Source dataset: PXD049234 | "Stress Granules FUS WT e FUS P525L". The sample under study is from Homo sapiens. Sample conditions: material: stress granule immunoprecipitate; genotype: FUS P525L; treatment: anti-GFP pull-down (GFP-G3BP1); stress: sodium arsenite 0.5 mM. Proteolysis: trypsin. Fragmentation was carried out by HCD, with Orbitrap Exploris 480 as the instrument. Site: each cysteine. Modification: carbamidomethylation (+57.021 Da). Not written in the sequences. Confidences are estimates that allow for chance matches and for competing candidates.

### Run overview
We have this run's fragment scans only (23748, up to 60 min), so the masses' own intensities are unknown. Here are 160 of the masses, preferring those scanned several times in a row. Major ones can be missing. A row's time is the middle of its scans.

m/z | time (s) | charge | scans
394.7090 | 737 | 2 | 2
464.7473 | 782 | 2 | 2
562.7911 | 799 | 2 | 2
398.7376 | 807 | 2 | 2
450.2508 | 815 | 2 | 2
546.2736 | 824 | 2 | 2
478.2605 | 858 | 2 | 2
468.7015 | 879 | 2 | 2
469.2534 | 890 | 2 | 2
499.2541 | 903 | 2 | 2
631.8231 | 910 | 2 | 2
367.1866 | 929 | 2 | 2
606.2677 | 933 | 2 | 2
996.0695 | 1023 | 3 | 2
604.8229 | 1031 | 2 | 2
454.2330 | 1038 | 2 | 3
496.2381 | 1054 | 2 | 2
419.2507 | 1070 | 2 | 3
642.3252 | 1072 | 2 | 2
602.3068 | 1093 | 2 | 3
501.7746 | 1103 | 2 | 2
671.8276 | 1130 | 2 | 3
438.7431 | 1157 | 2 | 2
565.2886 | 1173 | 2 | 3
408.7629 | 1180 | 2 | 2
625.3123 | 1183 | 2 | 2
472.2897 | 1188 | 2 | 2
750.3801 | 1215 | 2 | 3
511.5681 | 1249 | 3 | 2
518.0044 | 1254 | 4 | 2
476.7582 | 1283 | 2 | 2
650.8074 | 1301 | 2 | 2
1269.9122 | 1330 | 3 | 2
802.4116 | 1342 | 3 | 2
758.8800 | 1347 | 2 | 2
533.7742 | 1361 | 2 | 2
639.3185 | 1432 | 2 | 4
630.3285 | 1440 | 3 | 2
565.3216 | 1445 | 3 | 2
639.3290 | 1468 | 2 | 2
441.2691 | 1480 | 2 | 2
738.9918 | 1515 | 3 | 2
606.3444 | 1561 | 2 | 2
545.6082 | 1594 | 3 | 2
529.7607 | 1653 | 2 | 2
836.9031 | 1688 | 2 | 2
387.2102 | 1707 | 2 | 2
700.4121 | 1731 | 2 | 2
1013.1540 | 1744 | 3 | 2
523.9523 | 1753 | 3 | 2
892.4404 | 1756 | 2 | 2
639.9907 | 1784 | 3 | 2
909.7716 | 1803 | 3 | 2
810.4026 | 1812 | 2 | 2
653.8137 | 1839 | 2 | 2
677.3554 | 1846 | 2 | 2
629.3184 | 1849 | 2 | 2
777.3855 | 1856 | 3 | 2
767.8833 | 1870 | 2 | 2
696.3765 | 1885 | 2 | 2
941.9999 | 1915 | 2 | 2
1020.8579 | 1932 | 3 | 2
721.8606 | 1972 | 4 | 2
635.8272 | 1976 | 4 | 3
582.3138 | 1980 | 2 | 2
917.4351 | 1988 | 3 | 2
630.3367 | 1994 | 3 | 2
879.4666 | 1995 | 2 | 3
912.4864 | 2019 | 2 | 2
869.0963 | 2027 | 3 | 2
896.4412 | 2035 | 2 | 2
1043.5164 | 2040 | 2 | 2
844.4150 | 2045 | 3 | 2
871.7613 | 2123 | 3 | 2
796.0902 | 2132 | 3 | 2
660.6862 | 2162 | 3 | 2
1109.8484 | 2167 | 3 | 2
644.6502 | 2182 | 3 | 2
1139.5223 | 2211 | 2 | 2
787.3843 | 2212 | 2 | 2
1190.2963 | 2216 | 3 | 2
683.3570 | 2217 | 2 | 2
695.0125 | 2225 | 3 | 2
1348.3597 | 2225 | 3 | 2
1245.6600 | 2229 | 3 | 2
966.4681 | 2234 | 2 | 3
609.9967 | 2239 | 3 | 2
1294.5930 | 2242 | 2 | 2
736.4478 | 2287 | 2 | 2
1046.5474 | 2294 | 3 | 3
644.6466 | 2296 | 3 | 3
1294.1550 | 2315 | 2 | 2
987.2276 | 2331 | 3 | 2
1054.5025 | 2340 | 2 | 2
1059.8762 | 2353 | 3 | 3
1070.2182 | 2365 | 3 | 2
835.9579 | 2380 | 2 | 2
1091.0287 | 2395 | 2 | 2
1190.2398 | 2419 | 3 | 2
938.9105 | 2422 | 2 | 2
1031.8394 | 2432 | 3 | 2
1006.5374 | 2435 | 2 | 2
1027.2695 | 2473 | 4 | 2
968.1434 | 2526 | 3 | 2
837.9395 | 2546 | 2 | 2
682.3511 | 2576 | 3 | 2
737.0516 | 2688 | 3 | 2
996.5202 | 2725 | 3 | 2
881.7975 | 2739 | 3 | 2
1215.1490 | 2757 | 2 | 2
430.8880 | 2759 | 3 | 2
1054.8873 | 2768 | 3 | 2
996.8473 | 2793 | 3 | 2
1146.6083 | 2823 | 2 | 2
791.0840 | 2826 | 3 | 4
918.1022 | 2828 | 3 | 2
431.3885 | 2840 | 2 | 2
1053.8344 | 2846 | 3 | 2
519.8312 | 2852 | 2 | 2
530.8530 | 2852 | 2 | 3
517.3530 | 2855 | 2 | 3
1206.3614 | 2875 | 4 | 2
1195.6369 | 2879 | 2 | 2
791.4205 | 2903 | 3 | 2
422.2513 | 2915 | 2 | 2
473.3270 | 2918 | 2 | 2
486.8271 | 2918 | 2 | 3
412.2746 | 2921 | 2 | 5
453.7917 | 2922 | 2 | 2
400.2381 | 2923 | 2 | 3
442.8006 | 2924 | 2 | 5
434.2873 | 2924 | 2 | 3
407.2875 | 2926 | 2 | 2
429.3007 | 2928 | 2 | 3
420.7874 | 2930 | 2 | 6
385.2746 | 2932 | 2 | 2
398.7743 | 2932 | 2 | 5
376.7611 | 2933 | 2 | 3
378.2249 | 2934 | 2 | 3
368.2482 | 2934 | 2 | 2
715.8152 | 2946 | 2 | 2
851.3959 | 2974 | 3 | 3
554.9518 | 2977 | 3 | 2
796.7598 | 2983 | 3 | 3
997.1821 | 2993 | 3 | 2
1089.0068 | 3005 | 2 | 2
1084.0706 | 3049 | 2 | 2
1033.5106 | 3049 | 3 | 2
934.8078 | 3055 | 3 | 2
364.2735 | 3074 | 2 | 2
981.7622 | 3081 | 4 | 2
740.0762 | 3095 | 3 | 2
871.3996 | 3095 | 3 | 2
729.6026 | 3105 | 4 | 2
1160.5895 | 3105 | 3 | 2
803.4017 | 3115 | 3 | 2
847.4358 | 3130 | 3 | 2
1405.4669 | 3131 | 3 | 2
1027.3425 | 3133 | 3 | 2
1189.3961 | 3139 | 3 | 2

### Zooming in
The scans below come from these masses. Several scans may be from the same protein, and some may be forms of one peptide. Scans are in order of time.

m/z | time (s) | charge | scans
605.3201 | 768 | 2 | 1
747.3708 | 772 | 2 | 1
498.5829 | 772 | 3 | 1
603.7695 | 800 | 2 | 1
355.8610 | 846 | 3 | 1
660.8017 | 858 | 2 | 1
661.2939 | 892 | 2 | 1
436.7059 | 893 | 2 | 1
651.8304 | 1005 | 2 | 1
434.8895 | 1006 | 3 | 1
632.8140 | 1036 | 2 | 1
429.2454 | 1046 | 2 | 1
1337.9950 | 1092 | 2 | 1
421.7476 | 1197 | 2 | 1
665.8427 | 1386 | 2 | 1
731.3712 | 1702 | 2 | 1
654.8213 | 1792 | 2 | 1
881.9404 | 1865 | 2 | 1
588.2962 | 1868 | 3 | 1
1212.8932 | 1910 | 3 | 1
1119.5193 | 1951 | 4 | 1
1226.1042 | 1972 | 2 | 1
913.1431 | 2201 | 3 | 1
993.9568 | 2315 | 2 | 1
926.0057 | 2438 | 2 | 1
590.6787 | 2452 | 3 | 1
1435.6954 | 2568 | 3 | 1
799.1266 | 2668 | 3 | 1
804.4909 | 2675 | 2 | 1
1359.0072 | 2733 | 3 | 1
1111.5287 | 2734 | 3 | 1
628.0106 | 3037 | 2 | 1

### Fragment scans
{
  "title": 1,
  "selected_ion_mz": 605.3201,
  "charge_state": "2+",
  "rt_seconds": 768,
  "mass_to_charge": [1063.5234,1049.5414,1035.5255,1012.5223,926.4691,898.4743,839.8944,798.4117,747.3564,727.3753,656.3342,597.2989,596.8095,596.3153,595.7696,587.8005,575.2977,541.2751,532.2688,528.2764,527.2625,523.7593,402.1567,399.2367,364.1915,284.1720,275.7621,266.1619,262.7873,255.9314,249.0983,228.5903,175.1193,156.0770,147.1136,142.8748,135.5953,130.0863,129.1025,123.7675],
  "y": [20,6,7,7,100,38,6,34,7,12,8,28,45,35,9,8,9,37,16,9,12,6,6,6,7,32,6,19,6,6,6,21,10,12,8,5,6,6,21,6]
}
Explained peaks: y1 +K at 147.1136 | y2 +H at 284.1720 | y9^2 at 527.2625 | b3 +RLE at 399.2367 | b4 +E at 528.2764 | b5 +Q at 656.3342 | b6 +A at 727.3753 | b6^2 at 364.1915 | b7 +A at 798.4117 | b8 +Q at 926.4691 | b9 +H at 1063.5234 | b9^2 at 532.2688 | y1-H2O at 129.1025 | y1-NH3 at 130.0863 | y2-H2O at 266.1619 | y9-H2O at 1035.5255 | b9-NH3^2 at 523.7593 | a8 at 898.4743 | precursor-H2O^2 at 596.3153 | precursor-NH3^2 at 596.8095
What it could be:
1) RLEEQAAQHK, probability 99%
Protein: Plectin (PLEC, Q15149)

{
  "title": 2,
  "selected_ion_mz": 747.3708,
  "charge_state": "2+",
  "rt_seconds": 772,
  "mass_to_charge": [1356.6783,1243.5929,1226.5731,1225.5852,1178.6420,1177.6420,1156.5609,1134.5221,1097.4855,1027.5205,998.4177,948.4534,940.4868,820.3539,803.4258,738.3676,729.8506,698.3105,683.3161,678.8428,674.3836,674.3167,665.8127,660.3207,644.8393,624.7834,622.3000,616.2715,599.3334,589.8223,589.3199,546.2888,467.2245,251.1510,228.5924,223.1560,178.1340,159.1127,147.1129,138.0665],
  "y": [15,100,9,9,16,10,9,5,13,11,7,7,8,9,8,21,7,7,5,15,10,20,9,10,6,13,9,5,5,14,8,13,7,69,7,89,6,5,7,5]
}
Explained peaks: y1 +K at 147.1129 | y5 at 546.2888 | y6 +K at 674.3836 | y7 +E at 803.4258 | y8 +H at 940.4868 | y9 +S at 1027.5205 | y10 +E at 1156.5609 | y11 +S at 1243.5929 | y11^2 at 622.3000 | y12 +I at 1356.6783 | y12^2 at 678.8428 | b2 +HI at 251.1510 | b4 +SE at 467.2245 | b7 +SHE at 820.3539 | b8 +K at 948.4534 | b10 +GE at 1134.5221 | b11^2 +N at 624.7834 | b12^2 +V at 674.3167 | y11-H2O at 1225.5852 | y11-NH3 at 1226.5731 | b11-NH3^2 at 616.2715 | a2 at 223.1560 | precursor-H2O^2 at 738.3676
What it could be:
1) HISESHEKGENVK, probability 99%
Protein: Pericentriolar material 1 protein (PCM1, Q15154)

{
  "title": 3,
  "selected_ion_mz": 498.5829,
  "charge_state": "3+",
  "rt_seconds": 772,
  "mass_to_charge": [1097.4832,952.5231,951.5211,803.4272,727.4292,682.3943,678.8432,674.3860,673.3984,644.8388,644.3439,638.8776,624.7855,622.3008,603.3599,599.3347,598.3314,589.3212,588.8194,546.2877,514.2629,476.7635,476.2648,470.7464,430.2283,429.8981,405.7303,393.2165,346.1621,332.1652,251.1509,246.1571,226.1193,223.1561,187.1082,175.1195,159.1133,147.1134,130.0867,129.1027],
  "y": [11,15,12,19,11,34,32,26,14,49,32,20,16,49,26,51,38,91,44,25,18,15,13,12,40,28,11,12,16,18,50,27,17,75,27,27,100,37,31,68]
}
Same neutral mass as scan 2, in a different charge state and at about the same time. Shared peaks include that scan's b2, b11^2, y1, y5, y6, y7, y11^2 and y12^2.
Explained peaks: y1 +K at 147.1134 | y5 at 546.2877 | y6 +K at 674.3860 | y7 +E at 803.4272 | y8^2 +H at 470.7464 | y9^2 +S at 514.2629 | y11^2 +SE at 622.3008 | y12^2 +I at 678.8432 | b2 +HI at 251.1509 | b6^2 at 346.1621 | b11^2 at 624.7855 | y1-H2O at 129.1027 | y1-NH3 at 130.0867 | y7-H2O^2 at 393.2165 | a2 at 223.1561
What it could be:
1) HISESHEKGENVK, probability 99%
Protein: Pericentriolar material 1 protein (PCM1, Q15154)

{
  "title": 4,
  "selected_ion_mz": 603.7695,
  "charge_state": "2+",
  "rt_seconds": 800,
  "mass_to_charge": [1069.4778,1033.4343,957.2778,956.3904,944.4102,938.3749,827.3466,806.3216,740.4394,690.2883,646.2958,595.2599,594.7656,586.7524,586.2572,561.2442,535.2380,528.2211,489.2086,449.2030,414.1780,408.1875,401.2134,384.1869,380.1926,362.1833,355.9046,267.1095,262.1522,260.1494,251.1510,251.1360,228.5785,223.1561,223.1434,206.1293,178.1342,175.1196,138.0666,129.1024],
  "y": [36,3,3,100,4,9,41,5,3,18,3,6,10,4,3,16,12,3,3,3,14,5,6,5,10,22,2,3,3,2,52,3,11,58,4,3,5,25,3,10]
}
Explained peaks: y1 +R at 175.1196 | y3 +PE at 401.2134 | y4 +C at 561.2442 | y5 +E at 690.2883 | y6 +H at 827.3466 | y6^2 at 414.1780 | y7 +E at 956.3904 | y8 +L at 1069.4778 | y8^2 at 535.2380 | b2 +HL at 251.1510 | b3 +E at 380.1926 | b5 +HE at 646.2958 | b6 +C at 806.3216 | y3-NH3 at 384.1869 | y7-H2O at 938.3749 | b3-H2O at 362.1833 | a2 at 223.1561 | precursor-H2O^2 at 594.7656 | precursor-NH3^2 at 595.2599 | internal EH at 267.1095
What it could be:
1) HLEHECPER, probability 99%
Protein: TNF receptor-associated factor 2 (TRAF2, Q12933)

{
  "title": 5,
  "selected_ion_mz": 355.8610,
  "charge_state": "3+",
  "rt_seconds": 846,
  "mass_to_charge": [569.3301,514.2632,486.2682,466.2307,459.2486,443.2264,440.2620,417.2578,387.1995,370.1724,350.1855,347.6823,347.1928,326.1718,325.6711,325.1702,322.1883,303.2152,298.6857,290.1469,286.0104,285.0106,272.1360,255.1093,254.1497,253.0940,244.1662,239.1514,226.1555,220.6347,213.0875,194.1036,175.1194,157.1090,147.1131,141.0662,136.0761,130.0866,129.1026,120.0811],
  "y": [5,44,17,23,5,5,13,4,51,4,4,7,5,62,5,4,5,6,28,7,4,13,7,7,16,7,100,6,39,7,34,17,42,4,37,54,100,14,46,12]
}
Explained peaks: y1 +R at 175.1194 | y2 +K at 303.2152 | y1-H2O at 157.1090 | y7-NH3^2 at 387.1995 | precursor-NH3^3 at 350.1855 | imm(F) at 120.0811
What it could be:
1) KFGVESDKR, probability 90%
Protein: Pericentriolar material 1 protein (PCM1, Q15154)

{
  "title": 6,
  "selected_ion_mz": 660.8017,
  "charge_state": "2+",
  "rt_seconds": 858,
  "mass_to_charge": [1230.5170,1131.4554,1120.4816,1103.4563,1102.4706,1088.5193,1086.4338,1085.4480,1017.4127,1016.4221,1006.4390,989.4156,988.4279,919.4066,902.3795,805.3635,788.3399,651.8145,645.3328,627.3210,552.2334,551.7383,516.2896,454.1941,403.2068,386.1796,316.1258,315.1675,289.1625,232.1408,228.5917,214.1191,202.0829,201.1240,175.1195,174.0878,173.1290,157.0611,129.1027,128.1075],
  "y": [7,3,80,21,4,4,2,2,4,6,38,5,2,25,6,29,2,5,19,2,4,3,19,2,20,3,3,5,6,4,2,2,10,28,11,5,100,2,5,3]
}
Explained peaks: y1 +R at 175.1195 | y2 +N at 289.1625 | y3 +N at 403.2068 | y4 +I at 516.2896 | y5 +E at 645.3328 | y6 +C at 805.3635 | y7 +N at 919.4066 | y8 +S at 1006.4390 | y9 +N at 1120.4816 | b2 +TV at 201.1240 | b3 +N at 315.1675 | y3-NH3 at 386.1796 | y5-H2O at 627.3210 | y6-NH3 at 788.3399 | y7-NH3 at 902.3795 | y8-H2O at 988.4279 | y8-NH3 at 989.4156 | y9-H2O at 1102.4706 | y9-NH3 at 1103.4563 | y9-H2O^2 at 551.7383 | y9-NH3^2 at 552.2334 | a2 at 173.1290 | internal NS-CO at 174.0878 | internal NS at 202.0829 | internal VN at 214.1191 | internal NSN at 316.1258
What it could be:
1) TVNSNCEINNR, probability 99%
Protein: Pericentriolar material 1 protein (PCM1, Q15154)

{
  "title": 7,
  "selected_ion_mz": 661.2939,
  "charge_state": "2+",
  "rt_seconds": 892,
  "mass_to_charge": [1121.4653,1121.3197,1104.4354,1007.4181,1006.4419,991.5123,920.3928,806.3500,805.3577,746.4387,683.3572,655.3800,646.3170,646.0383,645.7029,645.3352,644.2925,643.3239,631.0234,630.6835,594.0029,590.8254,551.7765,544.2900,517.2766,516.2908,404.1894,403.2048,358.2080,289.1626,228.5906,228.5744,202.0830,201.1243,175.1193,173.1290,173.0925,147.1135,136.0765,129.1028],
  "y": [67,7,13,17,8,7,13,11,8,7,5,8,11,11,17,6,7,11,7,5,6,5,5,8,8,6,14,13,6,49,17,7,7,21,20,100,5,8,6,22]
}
Against scan 6, this peptide measures about 0.98 Da heavier. The peaks in common include scan 6's b2, y1 and y2. Moved by the same mass: scan 6's y3 to 404.1894, y4 to 517.2766, y5 to 646.3170, y6 to 806.3500, y7 to 920.3928.
Explained peaks: y1 +R at 175.1193 | y2 +N at 289.1626 | y3 +N(+0.98) at 404.1894 | y4 +I at 517.2766 | y5 +E at 646.3170 | y6 +C at 806.3500 | y7 +N at 920.3928 | y8 +S at 1007.4181 | y9 +N at 1121.4653 | b2 +TV at 201.1243 | y9-NH3 at 1104.4354 | a2 at 173.1290 | internal NS at 202.0830
What it could be:
1) TVNSNCEIN(+0.98)NR, probability 90%
Protein: Pericentriolar material 1 protein (PCM1, Q15154)

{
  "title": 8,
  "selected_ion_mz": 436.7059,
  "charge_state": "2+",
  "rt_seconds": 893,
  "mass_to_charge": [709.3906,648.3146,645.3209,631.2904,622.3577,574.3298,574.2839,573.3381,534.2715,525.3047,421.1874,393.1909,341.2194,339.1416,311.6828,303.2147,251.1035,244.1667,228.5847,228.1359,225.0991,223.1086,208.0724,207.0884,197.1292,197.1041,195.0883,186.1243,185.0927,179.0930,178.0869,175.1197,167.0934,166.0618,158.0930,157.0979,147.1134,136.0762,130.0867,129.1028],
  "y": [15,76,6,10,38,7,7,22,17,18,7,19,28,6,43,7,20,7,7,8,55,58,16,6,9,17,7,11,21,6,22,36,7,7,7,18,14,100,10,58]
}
Explained peaks: y1 +R at 175.1197 | y3 +MD at 421.1874 | y4 +L at 534.2715 | y5 +N at 648.3146 | y6^2 +H at 393.1909 | b2 +SH at 225.0991 | b3 +N at 339.1416 | y1-NH3 at 158.0930 | y5-NH3 at 631.2904 | b2-H2O at 207.0884 | a2 at 197.1041
What it could be:
1) SHNLMDR, probability 99%
Protein: Zinc finger CCCH-type antiviral protein 1 (ZC3HAV1, Q7Z2W4)

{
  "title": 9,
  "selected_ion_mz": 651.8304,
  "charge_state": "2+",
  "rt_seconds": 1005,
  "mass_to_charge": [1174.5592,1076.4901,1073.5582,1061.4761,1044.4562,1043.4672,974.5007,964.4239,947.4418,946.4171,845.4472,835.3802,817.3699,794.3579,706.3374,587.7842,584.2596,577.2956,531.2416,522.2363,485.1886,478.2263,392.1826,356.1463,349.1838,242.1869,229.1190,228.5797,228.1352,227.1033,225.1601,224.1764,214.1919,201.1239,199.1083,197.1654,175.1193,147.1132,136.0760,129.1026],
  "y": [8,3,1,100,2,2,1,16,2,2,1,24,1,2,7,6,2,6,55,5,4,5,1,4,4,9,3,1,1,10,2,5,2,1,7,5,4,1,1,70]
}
Explained peaks: y1 +R at 175.1193 | y3 +SS at 349.1838 | y4 +E at 478.2263 | y5 +V at 577.2956 | y6 +E at 706.3374 | y7 +E at 835.3802 | y8 +E at 964.4239 | y9 +P at 1061.4761 | y9^2 at 531.2416 | y10 +L at 1174.5592 | y10^2 at 587.7842 | b2 +KL at 242.1869 | y7-H2O at 817.3699 | y8-H2O at 946.4171 | y9-H2O at 1043.4672 | y9-NH3 at 1044.4562 | y9-H2O^2 at 522.2363 | b2-H2O at 224.1764 | b2-NH3 at 225.1601 | a2 at 214.1919 | internal PE-CO at 199.1083 | internal EV-CO at 201.1239 | internal PE at 227.1033 | internal EV at 229.1190 | internal PEE at 356.1463 | internal PEEE at 485.1886 | internal PEEEV at 584.2596
What it could be:
1) KLPEEEVESSR, probability 99%
Protein: Pericentriolar material 1 protein (PCM1, Q15154)

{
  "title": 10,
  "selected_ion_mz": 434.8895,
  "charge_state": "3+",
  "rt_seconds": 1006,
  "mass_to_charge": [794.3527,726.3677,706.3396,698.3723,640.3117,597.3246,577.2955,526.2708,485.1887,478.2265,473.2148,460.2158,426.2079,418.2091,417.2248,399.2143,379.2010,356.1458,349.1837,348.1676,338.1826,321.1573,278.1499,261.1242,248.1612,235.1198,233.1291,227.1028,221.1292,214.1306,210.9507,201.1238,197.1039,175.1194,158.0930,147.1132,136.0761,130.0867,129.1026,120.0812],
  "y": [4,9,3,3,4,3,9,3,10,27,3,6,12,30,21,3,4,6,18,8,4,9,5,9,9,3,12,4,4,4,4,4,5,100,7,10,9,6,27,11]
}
Same neutral mass as scan 9, at another charge and at about the same time. Shared peaks include that scan's y1, y3, y4, y5 and y6.
Explained peaks: y1 +R at 175.1194 | y3 +SS at 349.1837 | y4 +E at 478.2265 | y5 +V at 577.2955 | y6 +E at 706.3396 | b5 at 597.3246 | b6 +E at 726.3677 | y1-NH3 at 158.0930 | y4-H2O at 460.2158 | a6 at 698.3723 | internal PE at 227.1028 | internal PEE at 356.1458 | internal PEEE at 485.1887
What it could be:
1) KLPEEEVESSR, probability 99%
Protein: Pericentriolar material 1 protein (PCM1, Q15154)

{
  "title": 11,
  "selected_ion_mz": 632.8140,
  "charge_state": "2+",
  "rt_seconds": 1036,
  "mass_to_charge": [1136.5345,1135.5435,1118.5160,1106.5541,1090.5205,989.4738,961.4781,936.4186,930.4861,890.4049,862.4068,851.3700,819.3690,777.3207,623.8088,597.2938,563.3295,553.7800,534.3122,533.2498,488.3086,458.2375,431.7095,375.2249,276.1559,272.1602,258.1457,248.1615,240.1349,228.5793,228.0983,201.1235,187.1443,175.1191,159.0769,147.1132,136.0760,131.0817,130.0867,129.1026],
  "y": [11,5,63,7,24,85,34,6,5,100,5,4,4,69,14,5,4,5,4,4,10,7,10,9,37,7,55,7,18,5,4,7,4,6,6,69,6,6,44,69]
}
Explained peaks: y1 +K at 147.1132 | y2 +E at 276.1559 | y3 +V at 375.2249 | y4 +L at 488.3086 | y9 at 1106.5541 | y9^2 at 553.7800 | y10^2 +S at 597.2938 | b2 +AS at 159.0769 | b5 +SMR at 533.2498 | b7 +ED at 777.3207 | b8 +L at 890.4049 | b9 +V at 989.4738 | b10 +E at 1118.5160 | y1-H2O at 129.1026 | y1-NH3 at 130.0867 | y2-H2O at 258.1457 | b3-H2O at 228.0983 | a2 at 131.0817 | a8 at 862.4068 | a9 at 961.4781 | a10 at 1090.5205 | precursor-H2O^2 at 623.8088
What it could be:
1) ASSMREDLVEK, probability 99%
Protein: Pericentriolar material 1 protein (PCM1, Q15154)

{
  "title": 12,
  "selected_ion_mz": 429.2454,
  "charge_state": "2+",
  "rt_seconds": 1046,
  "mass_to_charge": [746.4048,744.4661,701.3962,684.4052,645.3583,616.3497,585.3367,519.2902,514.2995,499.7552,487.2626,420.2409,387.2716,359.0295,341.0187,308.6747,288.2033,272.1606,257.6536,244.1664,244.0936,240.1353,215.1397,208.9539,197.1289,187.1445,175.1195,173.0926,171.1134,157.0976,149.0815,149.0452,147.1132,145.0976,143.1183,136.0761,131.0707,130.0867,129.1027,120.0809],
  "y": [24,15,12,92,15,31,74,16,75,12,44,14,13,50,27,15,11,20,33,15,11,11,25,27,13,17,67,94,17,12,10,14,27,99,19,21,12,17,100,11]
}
Explained peaks: nothing assigned
What it could be: not identified

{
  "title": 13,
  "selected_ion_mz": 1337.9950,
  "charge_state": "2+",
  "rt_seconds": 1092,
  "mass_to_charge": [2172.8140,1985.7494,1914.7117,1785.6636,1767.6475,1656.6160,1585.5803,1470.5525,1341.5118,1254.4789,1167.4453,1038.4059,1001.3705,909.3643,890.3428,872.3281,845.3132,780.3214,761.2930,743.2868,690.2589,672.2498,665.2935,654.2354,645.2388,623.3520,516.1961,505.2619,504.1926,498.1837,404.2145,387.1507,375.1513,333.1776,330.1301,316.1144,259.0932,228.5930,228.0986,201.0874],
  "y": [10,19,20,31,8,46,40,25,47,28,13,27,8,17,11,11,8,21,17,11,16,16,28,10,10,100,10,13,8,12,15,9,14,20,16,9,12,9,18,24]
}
Explained peaks: y3 +GEK at 333.1776 | y4 +A at 404.2145 | y5 +T at 505.2619 | y6 +C at 665.2935 | y7 +D at 780.3214 | y8 +E at 909.3643 | y9 +E at 1038.4059 | y10 +E at 1167.4453 | y11 +S at 1254.4789 | y12 +S at 1341.5118 | y13 +E at 1470.5525 | y14 +D at 1585.5803 | y15 +A at 1656.6160 | y16 +E at 1785.6636 | y17 +E at 1914.7117 | y18 +A at 1985.7494 | b4 at 375.1513 | b5 +E at 504.1926 | b7 +GE at 690.2589 | b8 +A at 761.2930 | b9 +E at 890.3428 | y16-H2O at 1767.6475 | b3-H2O at 228.0986 | b7-H2O at 672.2498 | b8-H2O at 743.2868 | b9-H2O at 872.3281 | b10-H2O at 1001.3705 | internal AE at 201.0874 | internal EE at 259.0932 | internal EEG at 316.1144 | internal AEE at 330.1301 | internal AEEG at 387.1507
What it could be:
1) SSAEEGEAEEADESSEEEDCTAGEK, probability 99%
Protein: Ribosome biogenesis protein BMS1 homolog (BMS1, Q14692)

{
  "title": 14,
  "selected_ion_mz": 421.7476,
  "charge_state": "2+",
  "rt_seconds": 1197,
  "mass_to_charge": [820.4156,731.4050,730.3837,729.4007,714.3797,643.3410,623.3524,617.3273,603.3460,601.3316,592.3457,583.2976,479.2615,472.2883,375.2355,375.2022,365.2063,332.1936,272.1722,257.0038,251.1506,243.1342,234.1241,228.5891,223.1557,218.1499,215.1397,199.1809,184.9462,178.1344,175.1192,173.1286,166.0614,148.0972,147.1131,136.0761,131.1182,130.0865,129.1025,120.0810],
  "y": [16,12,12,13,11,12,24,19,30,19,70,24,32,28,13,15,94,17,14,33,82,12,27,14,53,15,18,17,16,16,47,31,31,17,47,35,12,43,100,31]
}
Explained peaks: y1 +K at 147.1131 | y2 +A at 218.1499 | y3 +N at 332.1936 | y4 +F at 479.2615 | y5 +I at 592.3457 | y6 +H at 729.4007 | y6^2 at 365.2063 | b2 +LH at 251.1506 | y1-H2O at 129.1025 | y1-NH3 at 130.0865 | a2 at 223.1557 | internal IFN at 375.2022 | imm(F) at 120.0810
What it could be:
1) LHIFNAK, probability 99%
Protein: PHD finger protein 6 (PHF6, Q8IWS0)

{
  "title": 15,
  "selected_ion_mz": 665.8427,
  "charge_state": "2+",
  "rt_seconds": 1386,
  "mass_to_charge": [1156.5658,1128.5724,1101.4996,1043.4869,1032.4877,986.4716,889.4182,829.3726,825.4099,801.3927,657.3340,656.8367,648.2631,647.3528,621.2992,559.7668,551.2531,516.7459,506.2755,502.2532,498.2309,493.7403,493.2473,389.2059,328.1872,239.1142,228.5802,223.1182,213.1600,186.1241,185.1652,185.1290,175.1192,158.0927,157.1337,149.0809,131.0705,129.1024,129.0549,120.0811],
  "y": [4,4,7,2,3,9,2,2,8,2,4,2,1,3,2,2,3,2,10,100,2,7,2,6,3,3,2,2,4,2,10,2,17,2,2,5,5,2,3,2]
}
Explained peaks: y1 +R at 175.1192 | y4 +MSL at 506.2755 | y5 +D at 621.2992 | y6^2 +R at 389.2059 | y8^2 +PE at 502.2532 | y9^2 +D at 559.7668 | b2 +LV at 213.1600 | b3 +D at 328.1872 | b7 at 825.4099 | b9 +MS at 1043.4869 | b10 +L at 1156.5658 | y1-NH3 at 158.0927 | y7-NH3 at 889.4182 | y8-NH3 at 986.4716 | y8-H2O^2 at 493.2473 | y8-NH3^2 at 493.7403 | y9-NH3 at 1101.4996 | y9-NH3^2 at 551.2531 | a2 at 185.1652 | a10 at 1128.5724 | precursor-H2O^2 at 656.8367 | precursor-NH3^2 at 657.3340 | internal DPER at 498.2309
What it could be:
1) LVDPERDMSLR, probability 99%
Protein: Caprin-1 (CAPRIN1, Q14444)

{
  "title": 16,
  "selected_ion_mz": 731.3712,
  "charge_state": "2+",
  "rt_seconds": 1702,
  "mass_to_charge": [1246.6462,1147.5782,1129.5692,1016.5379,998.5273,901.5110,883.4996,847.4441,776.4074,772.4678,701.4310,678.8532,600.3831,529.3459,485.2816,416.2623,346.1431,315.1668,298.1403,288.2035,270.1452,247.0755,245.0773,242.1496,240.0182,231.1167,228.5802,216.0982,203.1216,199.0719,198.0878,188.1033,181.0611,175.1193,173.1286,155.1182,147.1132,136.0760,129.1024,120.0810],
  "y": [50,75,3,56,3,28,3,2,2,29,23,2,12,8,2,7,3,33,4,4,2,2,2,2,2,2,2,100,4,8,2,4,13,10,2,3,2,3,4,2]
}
Explained peaks: y1 +R at 175.1193 | y2 +L at 288.2035 | y3 +Q at 416.2623 | y4 +L at 529.3459 | y5 +A at 600.3831 | y6 +T at 701.4310 | y7 +A at 772.4678 | y8 +E at 901.5110 | y9 +D at 1016.5379 | y10 +M at 1147.5782 | y11 +V at 1246.6462 | b2 +SQ at 216.0982 | b3 +V at 315.1668 | y8-H2O at 883.4996 | y9-H2O at 998.5273 | y10-H2O at 1129.5692 | y12-H2O^2 at 678.8532 | b2-H2O at 198.0878 | b2-NH3 at 199.0719 | b3-NH3 at 298.1403 | a2 at 188.1033 | internal VM-CO at 203.1216 | internal VM at 231.1167 | internal LQ at 242.1496 | internal DE at 245.0773 | internal MD at 247.0755 | internal VMD at 346.1431
What it could be:
1) SQVMDEATALQLR, probability 99%
Protein: Plectin (PLEC, Q15149)

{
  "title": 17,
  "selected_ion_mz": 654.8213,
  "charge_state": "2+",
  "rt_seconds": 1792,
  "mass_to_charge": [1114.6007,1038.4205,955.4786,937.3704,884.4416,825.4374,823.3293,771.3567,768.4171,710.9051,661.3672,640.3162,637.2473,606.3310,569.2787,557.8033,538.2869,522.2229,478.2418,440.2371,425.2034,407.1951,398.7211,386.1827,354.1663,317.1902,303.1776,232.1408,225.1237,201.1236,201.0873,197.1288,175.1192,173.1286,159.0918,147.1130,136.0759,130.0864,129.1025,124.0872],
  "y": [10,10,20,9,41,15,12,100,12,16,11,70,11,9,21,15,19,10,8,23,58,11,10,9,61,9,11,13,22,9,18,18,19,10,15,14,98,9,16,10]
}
Explained peaks: y1 +R at 175.1192 | y2 +Q at 303.1776 | y3 +H at 440.2371 | y4 +E at 569.2787 | y5 +A at 640.3162 | y6 +M at 771.3567 | y6^2 at 386.1827 | y7 +L at 884.4416 | y8 +A at 955.4786 | y8^2 at 478.2418 | b2 +(-17.03)-QL at 225.1237 | b3 +E at 354.1663 | b4 +A at 425.2034 | b5 +L at 538.2869 | b4-H2O at 407.1951 | a2 at 197.1288 | internal EA at 201.0873
What it could be:
1) (-17.03)-QLEALMAEHQR, probability 99%
Protein: Pericentriolar material 1 protein (PCM1, Q15154)

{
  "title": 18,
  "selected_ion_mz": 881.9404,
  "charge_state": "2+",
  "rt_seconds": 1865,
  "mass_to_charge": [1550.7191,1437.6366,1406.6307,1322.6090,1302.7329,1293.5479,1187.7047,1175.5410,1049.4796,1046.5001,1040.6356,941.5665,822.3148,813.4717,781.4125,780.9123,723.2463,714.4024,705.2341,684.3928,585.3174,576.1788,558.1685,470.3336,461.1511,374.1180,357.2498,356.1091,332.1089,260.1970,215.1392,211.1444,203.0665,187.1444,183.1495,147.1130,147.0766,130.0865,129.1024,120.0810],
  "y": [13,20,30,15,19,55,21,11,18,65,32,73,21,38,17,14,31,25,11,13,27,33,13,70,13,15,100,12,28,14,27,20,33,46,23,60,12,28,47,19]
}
Explained peaks: y1 +K at 147.1130 | y2 +L at 260.1970 | y3 +P at 357.2498 | y4 +L at 470.3336 | y6 +ED at 714.4024 | y7 +V at 813.4717 | y8 +K at 941.5665 | y9 +V at 1040.6356 | y10 +F at 1187.7047 | y11 +D at 1302.7329 | y13^2 +EE at 780.9123 | b2 +SD at 203.0665 | b3 +E at 332.1089 | b4 +E at 461.1511 | b5 +D at 576.1788 | b6 +F at 723.2463 | b7 +V at 822.3148 | b9 +KV at 1049.4796 | b11 +ED at 1293.5479 | b12 +L at 1406.6307 | y1-H2O at 129.1024 | y1-NH3 at 130.0865 | b5-H2O at 558.1685 | b6-H2O at 705.2341 | internal LP-CO at 183.1495 | internal LP at 211.1444 | internal DEE-H2O at 356.1091 | internal DEE at 374.1180 | imm(F) at 120.0810 | y13^2 13C at 781.4125
What it could be:
1) SDEEDFVKVEDLPLK, probability 99%
Protein: Pericentriolar material 1 protein (PCM1, Q15154)
Probably mixed in: TIIDFEPNETTDLEK [z=2] - b2 at 215.1392 | y9 at 1046.5001 | y10 at 1175.5410 | y11 at 1322.6090 | y12 at 1437.6366 | y13 at 1550.7191

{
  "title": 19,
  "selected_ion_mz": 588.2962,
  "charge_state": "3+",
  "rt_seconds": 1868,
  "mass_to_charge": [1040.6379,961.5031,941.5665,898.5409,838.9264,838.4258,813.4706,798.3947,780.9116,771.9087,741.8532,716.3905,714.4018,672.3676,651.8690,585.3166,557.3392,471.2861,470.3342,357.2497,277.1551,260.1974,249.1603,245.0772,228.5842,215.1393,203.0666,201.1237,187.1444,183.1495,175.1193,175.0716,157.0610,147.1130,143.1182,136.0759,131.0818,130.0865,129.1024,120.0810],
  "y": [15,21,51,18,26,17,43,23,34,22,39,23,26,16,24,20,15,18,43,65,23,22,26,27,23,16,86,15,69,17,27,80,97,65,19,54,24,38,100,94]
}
Same neutral mass as scan 18, at another charge and at about the same time. The peaks in common include that scan's y2, y3, y4, y6, y7, y8, y9 and y13^2.
Explained peaks: y1 +K at 147.1130 | y2 +L at 260.1974 | y3 +P at 357.2497 | y4 +L at 470.3342 | y6 +ED at 714.4018 | y7 +V at 813.4706 | y8 +K at 941.5665 | y8^2 at 471.2861 | y9 +V at 1040.6379 | y11^2 +DF at 651.8690 | y12^2 +E at 716.3905 | y13^2 +E at 780.9116 | y14^2 +D at 838.4258 | b2 +SD at 203.0666 | y1-H2O at 129.1024 | y1-NH3 at 130.0865 | y13-H2O^2 at 771.9087 | a2 at 175.0716 | internal DE at 245.0772 | imm(F) at 120.0810 | y14^2 13C at 838.9264
What it could be:
1) SDEEDFVKVEDLPLK, probability 99%
Protein: Pericentriolar material 1 protein (PCM1, Q15154)

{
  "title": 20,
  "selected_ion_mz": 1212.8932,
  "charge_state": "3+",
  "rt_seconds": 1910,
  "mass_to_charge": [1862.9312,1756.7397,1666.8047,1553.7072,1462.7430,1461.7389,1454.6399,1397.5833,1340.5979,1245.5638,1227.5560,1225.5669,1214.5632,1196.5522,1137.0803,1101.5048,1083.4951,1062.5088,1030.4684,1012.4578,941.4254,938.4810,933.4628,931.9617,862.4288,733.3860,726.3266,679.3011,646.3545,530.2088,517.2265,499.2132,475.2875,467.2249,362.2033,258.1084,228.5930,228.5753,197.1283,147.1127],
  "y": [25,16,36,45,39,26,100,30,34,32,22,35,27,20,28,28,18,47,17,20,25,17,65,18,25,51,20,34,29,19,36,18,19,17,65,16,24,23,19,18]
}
Explained peaks: y1 +K at 147.1127 | y3 +SQ at 362.2033 | y4 +I at 475.2875 | y6 +GN at 646.3545 | y7 +S at 733.3860 | y8 +E at 862.4288 | y9 +A at 933.4628 | y10 +E at 1062.5088 | y11 +Y at 1225.5669 | y12 +D at 1340.5979 | y13 +N at 1454.6399 | y14 +V at 1553.7072 | y15 +L at 1666.8047 | y17 +PV at 1862.9312 | y17^2 at 931.9617 | y22^2 at 1196.5522 | b5 at 517.2265 | b10 at 1030.4684 | b11 +A at 1101.5048 | b13 +GS at 1245.5638 | b5-H2O at 499.2132 | b10-H2O at 1012.4578 | b11-H2O at 1083.4951 | b13-H2O at 1227.5560 | b18-H2O at 1756.7397 | internal PV at 197.1283 | internal QE at 258.1084 | internal PDTES at 530.2088
What it could be:
1) SAQETPESSLAGSPDTESPVLVNDYEAESGNISQK, probability 99%
Protein: Pericentriolar material 1 protein (PCM1, Q15154)

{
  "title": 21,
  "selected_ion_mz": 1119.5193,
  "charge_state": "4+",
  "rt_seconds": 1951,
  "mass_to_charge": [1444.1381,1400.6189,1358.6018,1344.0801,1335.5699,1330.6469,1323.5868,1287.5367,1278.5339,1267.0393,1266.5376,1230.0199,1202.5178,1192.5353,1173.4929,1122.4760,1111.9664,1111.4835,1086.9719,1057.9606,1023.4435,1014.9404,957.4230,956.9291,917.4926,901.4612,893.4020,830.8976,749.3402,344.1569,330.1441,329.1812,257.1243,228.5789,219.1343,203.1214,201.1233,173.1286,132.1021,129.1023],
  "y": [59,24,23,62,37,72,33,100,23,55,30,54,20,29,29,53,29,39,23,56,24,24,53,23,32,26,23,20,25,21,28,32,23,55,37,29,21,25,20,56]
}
Explained peaks: y1 +I at 132.1021 | y2 +S at 219.1343 | y9 at 901.4612 | b16^2 at 957.4230 | b18^2 +MQ at 1086.9719 | b21^2 +TEE at 1266.5376 | b23^2 +LA at 1358.6018 | b25^2 +GN at 1444.1381 | y2-H2O at 201.1233 | y3-H2O at 329.1812 | a2 at 203.1214 | internal GAQ at 257.1243 | internal AGNS at 330.1441 | internal GAQS at 344.1569 | b21^2 13C at 1267.0393
What it could be:
1) MVEEEQKNHLSGEICEMQTEELAGNSETLKEPETVGAQSI, probability 60%
Protein: Pericentriolar material 1 protein (PCM1, Q15154), if the peptide is right

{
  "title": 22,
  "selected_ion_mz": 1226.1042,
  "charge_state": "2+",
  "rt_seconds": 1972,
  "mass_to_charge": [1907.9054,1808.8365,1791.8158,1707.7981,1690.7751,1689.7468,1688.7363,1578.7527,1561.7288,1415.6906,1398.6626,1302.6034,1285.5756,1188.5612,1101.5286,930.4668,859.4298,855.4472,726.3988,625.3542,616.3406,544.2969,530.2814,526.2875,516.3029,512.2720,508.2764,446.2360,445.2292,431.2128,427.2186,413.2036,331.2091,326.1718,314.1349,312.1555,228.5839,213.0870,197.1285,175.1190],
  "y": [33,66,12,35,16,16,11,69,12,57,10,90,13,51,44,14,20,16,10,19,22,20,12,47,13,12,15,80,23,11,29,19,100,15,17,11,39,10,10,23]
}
Explained peaks: y1 +R at 175.1190 | y3 +GV at 331.2091 | y4 +N(+0.98) at 446.2360 | y6 +AV at 616.3406 | y8 +NE at 859.4298 | y9 +A at 930.4668 | y11 +GN at 1101.5286 | y12 +S at 1188.5612 | y13 +N at 1302.6034 | y14 +L at 1415.6906 | y15 +Y at 1578.7527 | y16 +E at 1707.7981 | y17 +T at 1808.8365 | y18 +V at 1907.9054 | b4 at 445.2292 | b5 +V at 544.2969 | y13-NH3 at 1285.5756 | y14-NH3 at 1398.6626 | y15-NH3 at 1561.7288 | y16-NH3 at 1690.7751 | y17-NH3 at 1791.8158 | b2-H2O at 197.1285 | b3-H2O at 326.1718 | b4-H2O at 427.2186 | b5-H2O at 526.2875 | b6-H2O at 625.3542 | b7-H2O at 726.3988 | b8-H2O at 855.4472 | a5 at 516.3029 | internal TETV at 431.2128
What it could be:
1) LTETVVTEYLNSGNANEAVN(+0.98)GVR, probability 99%
Protein: Eukaryotic translation initiation factor 4 gamma 2 (EIF4G2, P78344)

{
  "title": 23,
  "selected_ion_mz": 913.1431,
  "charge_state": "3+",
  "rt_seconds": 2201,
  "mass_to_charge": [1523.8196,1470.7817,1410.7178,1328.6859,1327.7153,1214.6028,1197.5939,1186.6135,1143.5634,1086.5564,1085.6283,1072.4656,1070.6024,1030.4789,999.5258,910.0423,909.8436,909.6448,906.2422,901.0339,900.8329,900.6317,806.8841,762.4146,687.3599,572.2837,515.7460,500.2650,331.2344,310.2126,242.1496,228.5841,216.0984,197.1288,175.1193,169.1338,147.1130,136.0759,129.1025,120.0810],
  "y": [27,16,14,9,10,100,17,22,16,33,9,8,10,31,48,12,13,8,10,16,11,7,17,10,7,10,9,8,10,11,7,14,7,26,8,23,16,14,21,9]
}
Explained peaks: y1 +K at 147.1130 | y3 +AL at 331.2344 | y9 at 999.5258 | y9^2 at 500.2650 | y10 +S at 1086.5564 | y12 +LQ at 1327.7153 | b9 at 1030.4789 | b9^2 at 515.7460 | b10 +L at 1143.5634 | b10^2 at 572.2837 | b11 +A at 1214.6028 | b13 +PV at 1410.7178 | b14 +L at 1523.8196 | b14^2 at 762.4146 | y1-H2O at 129.1025 | b11-NH3 at 1197.5939 | a11 at 1186.6135 | internal PV-CO at 169.1338 | internal PV at 197.1288 | internal TN at 216.0984 | internal LQ at 242.1496 | internal PVL at 310.2126
What it could be:
1) SVDRLDETNLAPVLQSPDGNWVALK, probability 90%
Protein: Rab effector MyRIP (MYRIP, Q8NFW9)

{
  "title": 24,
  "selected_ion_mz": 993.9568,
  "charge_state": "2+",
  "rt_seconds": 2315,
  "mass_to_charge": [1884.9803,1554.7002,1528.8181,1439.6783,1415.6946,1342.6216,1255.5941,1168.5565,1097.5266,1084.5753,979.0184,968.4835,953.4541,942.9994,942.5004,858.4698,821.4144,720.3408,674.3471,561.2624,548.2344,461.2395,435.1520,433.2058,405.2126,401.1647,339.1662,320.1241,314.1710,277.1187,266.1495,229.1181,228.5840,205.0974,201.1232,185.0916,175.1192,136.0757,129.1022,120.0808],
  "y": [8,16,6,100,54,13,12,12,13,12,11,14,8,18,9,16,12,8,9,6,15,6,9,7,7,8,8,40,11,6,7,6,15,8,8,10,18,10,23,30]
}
Explained peaks: y1 +R at 175.1192 | y4 +QEE at 561.2624 | y5 +L at 674.3471 | y6 +F at 821.4144 | y7 +F at 968.4835 | y8 +E at 1097.5266 | y9 +A at 1168.5565 | y10 +S at 1255.5941 | y11 +S at 1342.6216 | y12 +P at 1439.6783 | y12^2 at 720.3408 | b2 +FG at 205.0974 | b3 +D at 320.1241 | b4 +L at 433.2058 | b5 +D at 548.2344 | b14 at 1554.7002 | a4 at 405.2126 | internal PS at 185.0916 | internal DL-CO at 201.1232 | internal DL at 229.1181 | internal EF at 277.1187 | internal GDLD at 401.1647 | imm(F) at 120.0808
What it could be:
1) FGDLDPSSAEFFLQEER, probability 99%
Protein: Ninein (NIN, Q8N4C6)

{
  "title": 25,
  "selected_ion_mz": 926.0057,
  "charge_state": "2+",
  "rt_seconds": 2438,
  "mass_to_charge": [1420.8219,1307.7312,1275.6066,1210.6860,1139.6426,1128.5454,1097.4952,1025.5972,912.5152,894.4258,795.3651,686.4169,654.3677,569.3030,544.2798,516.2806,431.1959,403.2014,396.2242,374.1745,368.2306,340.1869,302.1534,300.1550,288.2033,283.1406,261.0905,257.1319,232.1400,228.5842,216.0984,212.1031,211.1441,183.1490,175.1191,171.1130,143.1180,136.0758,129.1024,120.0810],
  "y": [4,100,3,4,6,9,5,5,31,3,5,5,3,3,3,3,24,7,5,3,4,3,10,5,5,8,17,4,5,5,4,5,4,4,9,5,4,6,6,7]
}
Explained peaks: y1 +R at 175.1191 | y2 +I at 288.2033 | y6 at 686.4169 | y8 +PE at 912.5152 | y9 +L at 1025.5972 | y10 +N at 1139.6426 | y11 +A at 1210.6860 | y12 +P at 1307.7312 | y12^2 at 654.3677 | y13 +I at 1420.8219 | b2 +GL at 171.1130 | b3 +M at 302.1534 | b4 +E at 431.1959 | b5 +I at 544.2798 | a2 at 143.1180 | a4 at 403.2014 | internal IP-CO at 183.1490 | internal IP at 211.1441 | internal ME at 261.0905 | internal PAN at 283.1406 | internal EGI at 300.1550 | internal EIP at 340.1869 | internal LME at 374.1745 | internal IPAN at 396.2242
What it could be:
1) GLMEIPANLPEGIVEIR, probability 99%
Protein: Slit homolog 3 protein (SLIT3, O75094)
Probably mixed in: NTVGNVPLEWYDDFPHVGYDLDGR [z=3] - b2 at 216.0984 | y2 at 232.1400 | y7 at 795.3651 | y8 at 894.4258 | y10 at 1128.5454 | y11 at 1275.6066

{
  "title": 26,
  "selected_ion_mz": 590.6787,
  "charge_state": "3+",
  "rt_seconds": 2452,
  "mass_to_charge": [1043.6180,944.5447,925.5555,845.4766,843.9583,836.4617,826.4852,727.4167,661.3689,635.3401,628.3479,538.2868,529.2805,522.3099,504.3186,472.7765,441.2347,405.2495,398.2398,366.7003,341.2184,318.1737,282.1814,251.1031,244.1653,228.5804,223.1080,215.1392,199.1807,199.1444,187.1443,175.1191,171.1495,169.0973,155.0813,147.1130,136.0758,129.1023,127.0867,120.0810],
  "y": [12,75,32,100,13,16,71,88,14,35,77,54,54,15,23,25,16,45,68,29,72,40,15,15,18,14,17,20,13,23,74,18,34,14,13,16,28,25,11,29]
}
Explained peaks: y1 +K at 147.1130 | y2 +P at 244.1653 | y3 +P at 341.2184 | y4 +G at 398.2398 | y5 +M at 529.2805 | y6 +V at 628.3479 | y7 +V at 727.4167 | y8 +V at 826.4852 | y9 +V at 925.5555 | b4 at 441.2347 | b5 +P at 538.2868 | b6 +P at 635.3401 | b8 +PI at 845.4766 | b9 +V at 944.5447 | b10 +V at 1043.6180 | y1-H2O at 129.1023 | internal GP-CO at 127.0867 | internal GP at 155.0813 | internal VV-CO at 171.1495 | internal VV at 199.1444 | internal PPPI at 405.2495 | internal PPPIV at 504.3186
What it could be:
1) TPLEPPPIVVVVMGPPK, probability 85%
2) PTLEPPPIVVVVMGPPK, probability 10%
Two adjacent residues could be the other way round.
Protein: Ribosome biogenesis protein BMS1 homolog (BMS1, Q14692)

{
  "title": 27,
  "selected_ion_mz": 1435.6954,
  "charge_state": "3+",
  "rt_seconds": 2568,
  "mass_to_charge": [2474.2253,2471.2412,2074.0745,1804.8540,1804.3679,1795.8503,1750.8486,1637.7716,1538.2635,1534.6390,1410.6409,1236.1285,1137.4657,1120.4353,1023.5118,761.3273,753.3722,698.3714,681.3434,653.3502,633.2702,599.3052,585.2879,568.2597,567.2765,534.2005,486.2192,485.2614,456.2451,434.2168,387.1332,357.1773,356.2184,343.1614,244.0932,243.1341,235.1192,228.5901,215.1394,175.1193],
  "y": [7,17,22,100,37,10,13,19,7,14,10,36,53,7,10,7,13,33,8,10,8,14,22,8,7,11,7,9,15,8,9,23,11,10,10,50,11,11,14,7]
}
Explained peaks: y1 +R at 175.1193 | y3 +QM at 434.2168 | y6 +GYV at 753.3722 | y9 +GNV at 1023.5118 | y13 at 1410.6409 | y16 +GGL at 1637.7716 | y17 +L at 1750.8486 | y20 +PII at 2074.0745 | y23 +PHY at 2471.2412 | y23^2 at 1236.1285 | y32^2 at 1804.3679 | b2 +IE at 243.1341 | b3 +I at 356.2184 | b4 +E at 485.2614 | b5 +N at 599.3052 | b6 +V at 698.3714 | y10-NH3^2 at 568.2597 | y32-NH3^2 at 1795.8503 | b6-NH3 at 681.3434 | a2 at 215.1394 | internal PH at 235.1192 | internal EN at 244.0932 | internal ENV at 343.1614 | internal IEN at 357.1773 | internal PCE at 387.1332 | internal IENV at 456.2451 | internal EIEN at 486.2192 | internal PCEF at 534.2005 | internal PCEFV at 633.2702 | internal PCEFVQ at 761.3273
What it could be:
1) IEIENVPCEFVQNFDPHYPIILGGLGNSEGNVGYVQMR, probability 90%
Protein: Ribosome biogenesis protein BMS1 homolog (BMS1, Q14692)

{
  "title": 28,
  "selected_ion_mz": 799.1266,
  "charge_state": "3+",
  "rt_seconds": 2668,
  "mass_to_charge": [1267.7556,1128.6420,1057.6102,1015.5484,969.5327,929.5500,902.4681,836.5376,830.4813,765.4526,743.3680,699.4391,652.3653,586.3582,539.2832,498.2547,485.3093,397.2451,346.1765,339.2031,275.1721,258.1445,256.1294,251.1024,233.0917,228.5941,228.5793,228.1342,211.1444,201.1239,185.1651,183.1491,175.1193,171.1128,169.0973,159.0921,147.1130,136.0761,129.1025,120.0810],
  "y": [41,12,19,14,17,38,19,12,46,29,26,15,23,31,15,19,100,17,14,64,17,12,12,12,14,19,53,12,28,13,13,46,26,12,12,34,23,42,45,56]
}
Explained peaks: y1 +K at 147.1130 | y2 +Q at 275.1721 | y4 +PL at 485.3093 | y5 +T at 586.3582 | y6 +L at 699.4391 | y7 +M at 830.4813 | y8 +V at 929.5500 | y9 +Q at 1057.6102 | y11 +PI at 1267.7556 | b2 +YS at 251.1024 | b9 at 902.4681 | b10 +I at 1015.5484 | b11 +L at 1128.6420 | y1-H2O at 129.1025 | y2-NH3 at 258.1445 | b2-H2O at 233.0917 | b3-H2O at 346.1765 | internal PA at 169.0973 | internal LP-CO at 183.1491 | internal SL at 201.1239 | internal LP at 211.1444 | internal QV at 228.1342 | internal PAS at 256.1294 | internal PIQ at 339.2031 | internal PSVI at 397.2451 | internal PASPSV at 539.2832 | imm(Y) at 136.0761
What it could be:
1) YSLPASPSVILPIQVMLTPLQK, probability 99%
Protein: RAD50-interacting protein 1 (RINT1, Q6NUQ1)

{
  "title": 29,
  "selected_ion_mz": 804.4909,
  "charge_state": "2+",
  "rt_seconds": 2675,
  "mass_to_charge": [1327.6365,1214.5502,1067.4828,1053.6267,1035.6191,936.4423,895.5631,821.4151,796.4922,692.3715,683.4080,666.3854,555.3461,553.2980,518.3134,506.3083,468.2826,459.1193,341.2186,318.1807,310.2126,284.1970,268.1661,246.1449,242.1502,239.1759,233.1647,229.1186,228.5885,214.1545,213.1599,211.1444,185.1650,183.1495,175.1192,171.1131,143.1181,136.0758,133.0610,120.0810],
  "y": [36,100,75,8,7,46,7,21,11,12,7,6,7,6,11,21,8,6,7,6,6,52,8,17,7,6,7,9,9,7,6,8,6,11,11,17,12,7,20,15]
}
Explained peaks: y1 +N at 133.0610 | y2 +L at 246.1449 | y5 +PLV at 555.3461 | b2 +QL at 242.1502 | b7 at 683.4080 | b8 +L at 796.4922 | b9 +V at 895.5631 | b11 +TG at 1053.6267 | y2-NH3 at 229.1186 | b6-NH3 at 553.2980 | b7-NH3 at 666.3854 | b11-H2O at 1035.6191 | a2 at 214.1545
What it could be:
1) QLASGLLLVTGPLVLN, probability 90%
Protein: Large ribosomal subunit protein eL6 (RPL6, Q02878)

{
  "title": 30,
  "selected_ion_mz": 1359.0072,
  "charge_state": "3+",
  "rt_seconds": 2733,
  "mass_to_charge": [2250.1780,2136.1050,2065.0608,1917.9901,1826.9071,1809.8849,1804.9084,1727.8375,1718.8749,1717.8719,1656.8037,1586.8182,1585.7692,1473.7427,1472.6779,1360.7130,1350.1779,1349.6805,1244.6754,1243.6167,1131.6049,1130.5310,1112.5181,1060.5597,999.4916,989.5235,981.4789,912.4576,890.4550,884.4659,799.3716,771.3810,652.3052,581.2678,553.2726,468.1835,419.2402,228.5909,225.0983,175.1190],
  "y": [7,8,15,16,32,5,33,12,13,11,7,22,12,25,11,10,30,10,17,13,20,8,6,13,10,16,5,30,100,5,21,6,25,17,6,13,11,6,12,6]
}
Explained peaks: y1 +R at 175.1190 | y10 at 1243.6167 | y14-NH3 at 1656.8037
What it could be:
1) AEQAIAVMDDSVVAETAGSLSGVSITSELNEELNDLIQR, probability 60%
2) LLQDSLGGNSHTLMIACVSPADSNLEETLNTLRYADR, probability 15%
The fragments do not clearly separate these candidates.
Protein: Pericentriolar material 1 protein (PCM1, Q15154), if the peptide is right

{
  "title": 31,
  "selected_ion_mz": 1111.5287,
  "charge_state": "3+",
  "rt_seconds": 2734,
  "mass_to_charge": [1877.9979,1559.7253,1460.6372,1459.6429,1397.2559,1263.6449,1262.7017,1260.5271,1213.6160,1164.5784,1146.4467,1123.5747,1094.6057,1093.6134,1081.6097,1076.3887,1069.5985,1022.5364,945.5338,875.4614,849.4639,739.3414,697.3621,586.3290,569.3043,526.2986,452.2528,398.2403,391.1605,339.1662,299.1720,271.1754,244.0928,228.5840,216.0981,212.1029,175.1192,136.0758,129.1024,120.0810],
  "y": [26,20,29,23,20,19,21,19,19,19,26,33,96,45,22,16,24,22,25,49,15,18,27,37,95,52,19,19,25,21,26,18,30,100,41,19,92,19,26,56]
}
Explained peaks: y1 +R at 175.1192 | y9 at 1146.4467 | y12 +SLL at 1459.6429 | y22^2 at 1213.6160 | b2 +NE at 244.0928 | b3 +F at 391.1605 | a2 at 216.0981 | imm(F) at 120.0810 | y12 13C at 1460.6372
What it could be:
1) NEFCQEVVDLGGLSILVSLLADCNDHQMR, probability 60%
Protein: Armadillo repeat-containing protein 6 (ARMC6, Q6NXE6), if the peptide is right

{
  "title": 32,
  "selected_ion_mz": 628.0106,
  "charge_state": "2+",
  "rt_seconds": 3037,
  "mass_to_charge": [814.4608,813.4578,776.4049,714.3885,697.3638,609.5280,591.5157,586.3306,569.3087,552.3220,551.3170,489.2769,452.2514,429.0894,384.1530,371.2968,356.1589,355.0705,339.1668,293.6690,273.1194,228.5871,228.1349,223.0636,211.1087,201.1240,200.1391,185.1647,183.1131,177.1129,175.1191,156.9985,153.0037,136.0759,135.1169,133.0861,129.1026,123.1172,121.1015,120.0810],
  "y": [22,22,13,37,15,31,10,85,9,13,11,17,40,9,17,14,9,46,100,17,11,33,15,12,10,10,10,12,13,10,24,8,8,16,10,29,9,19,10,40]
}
Explained peaks: nothing assigned
What it could be: none found

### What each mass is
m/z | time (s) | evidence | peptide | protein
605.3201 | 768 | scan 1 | RLEEQAAQHK | PLEC
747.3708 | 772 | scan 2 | HISESHEKGENVK | PCM1
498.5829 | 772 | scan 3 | HISESHEKGENVK | PCM1
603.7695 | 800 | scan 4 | HLEHECPER | TRAF2
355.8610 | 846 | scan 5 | KFGVESDKR | PCM1
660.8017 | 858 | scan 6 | TVNSNCEINNR | PCM1
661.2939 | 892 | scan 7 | TVNSNCEIN(+0.98)NR | PCM1
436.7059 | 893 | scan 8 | SHNLMDR | ZC3HAV1
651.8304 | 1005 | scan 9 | KLPEEEVESSR | PCM1
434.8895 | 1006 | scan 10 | KLPEEEVESSR | PCM1
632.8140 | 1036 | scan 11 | ASSMREDLVEK | PCM1
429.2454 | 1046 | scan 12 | unknown | -
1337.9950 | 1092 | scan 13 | SSAEEGEAEEADESSEEEDCTAGEK | BMS1
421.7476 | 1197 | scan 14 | LHIFNAK | PHF6
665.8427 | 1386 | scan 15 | LVDPERDMSLR | CAPRIN1
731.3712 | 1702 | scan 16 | SQVMDEATALQLR | PLEC
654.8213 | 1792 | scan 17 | (-17.03)-QLEALMAEHQR | PCM1
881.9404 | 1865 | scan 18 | SDEEDFVKVEDLPLK | PCM1
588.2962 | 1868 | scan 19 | SDEEDFVKVEDLPLK | PCM1
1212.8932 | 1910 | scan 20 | SAQETPESSLAGSPDTESPVLVNDYEAESGNISQK | PCM1
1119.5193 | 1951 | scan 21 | MVEEEQKNHLSGEICEMQTEELAGNSETLKEPETVGAQSI (uncertain) | PCM1, if the peptide is right
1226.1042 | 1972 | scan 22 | LTETVVTEYLNSGNANEAVN(+0.98)GVR | EIF4G2
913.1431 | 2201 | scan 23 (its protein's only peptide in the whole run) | SVDRLDETNLAPVLQSPDGNWVALK | MYRIP (rests on one peptide)
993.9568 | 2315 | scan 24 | FGDLDPSSAEFFLQEER | NIN
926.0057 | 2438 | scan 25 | GLMEIPANLPEGIVEIR | SLIT3
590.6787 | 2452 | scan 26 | TPLEPPPIVVVVMGPPK | BMS1
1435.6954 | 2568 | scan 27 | IEIENVPCEFVQNFDPHYPIILGGLGNSEGNVGYVQMR | BMS1
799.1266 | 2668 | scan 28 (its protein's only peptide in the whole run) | YSLPASPSVILPIQVMLTPLQK | RINT1 (rests on one peptide)
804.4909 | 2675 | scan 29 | QLASGLLLVTGPLVLN | RPL6
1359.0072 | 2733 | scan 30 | AEQAIAVMDDSVVAETAGSLSGVSITSELNEELNDLIQR (uncertain) | PCM1, if the peptide is right
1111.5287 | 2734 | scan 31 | NEFCQEVVDLGGLSILVSLLADCNDHQMR (uncertain) | ARMC6, if the peptide is right
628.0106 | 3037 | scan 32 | unknown | -

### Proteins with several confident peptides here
- Scans 1 and 16: 2 peptides of Plectin (PLEC, Q15149). These scans cover residues 2016-2025 and 4037-4049 of its 4684 residues.
- Scans 2, 3, 5, 6, 7, 9, 10, 11, 17, 18, 19 and 20: 8 peptides of Pericentriolar material 1 protein (PCM1, Q15154). These scans cover residues 51-59, 219-229, 577-587, 842-852, 1198-1208, 1433-1445 and 1923-1972 of its 2024 residues. Scans 21 and 30 may belong here too.
- Scans 13, 26 and 27: 3 peptides of Ribosome biogenesis protein BMS1 homolog (BMS1, Q14692). These scans cover residues 76-92, 511-535 and 888-925 of its 1282 residues.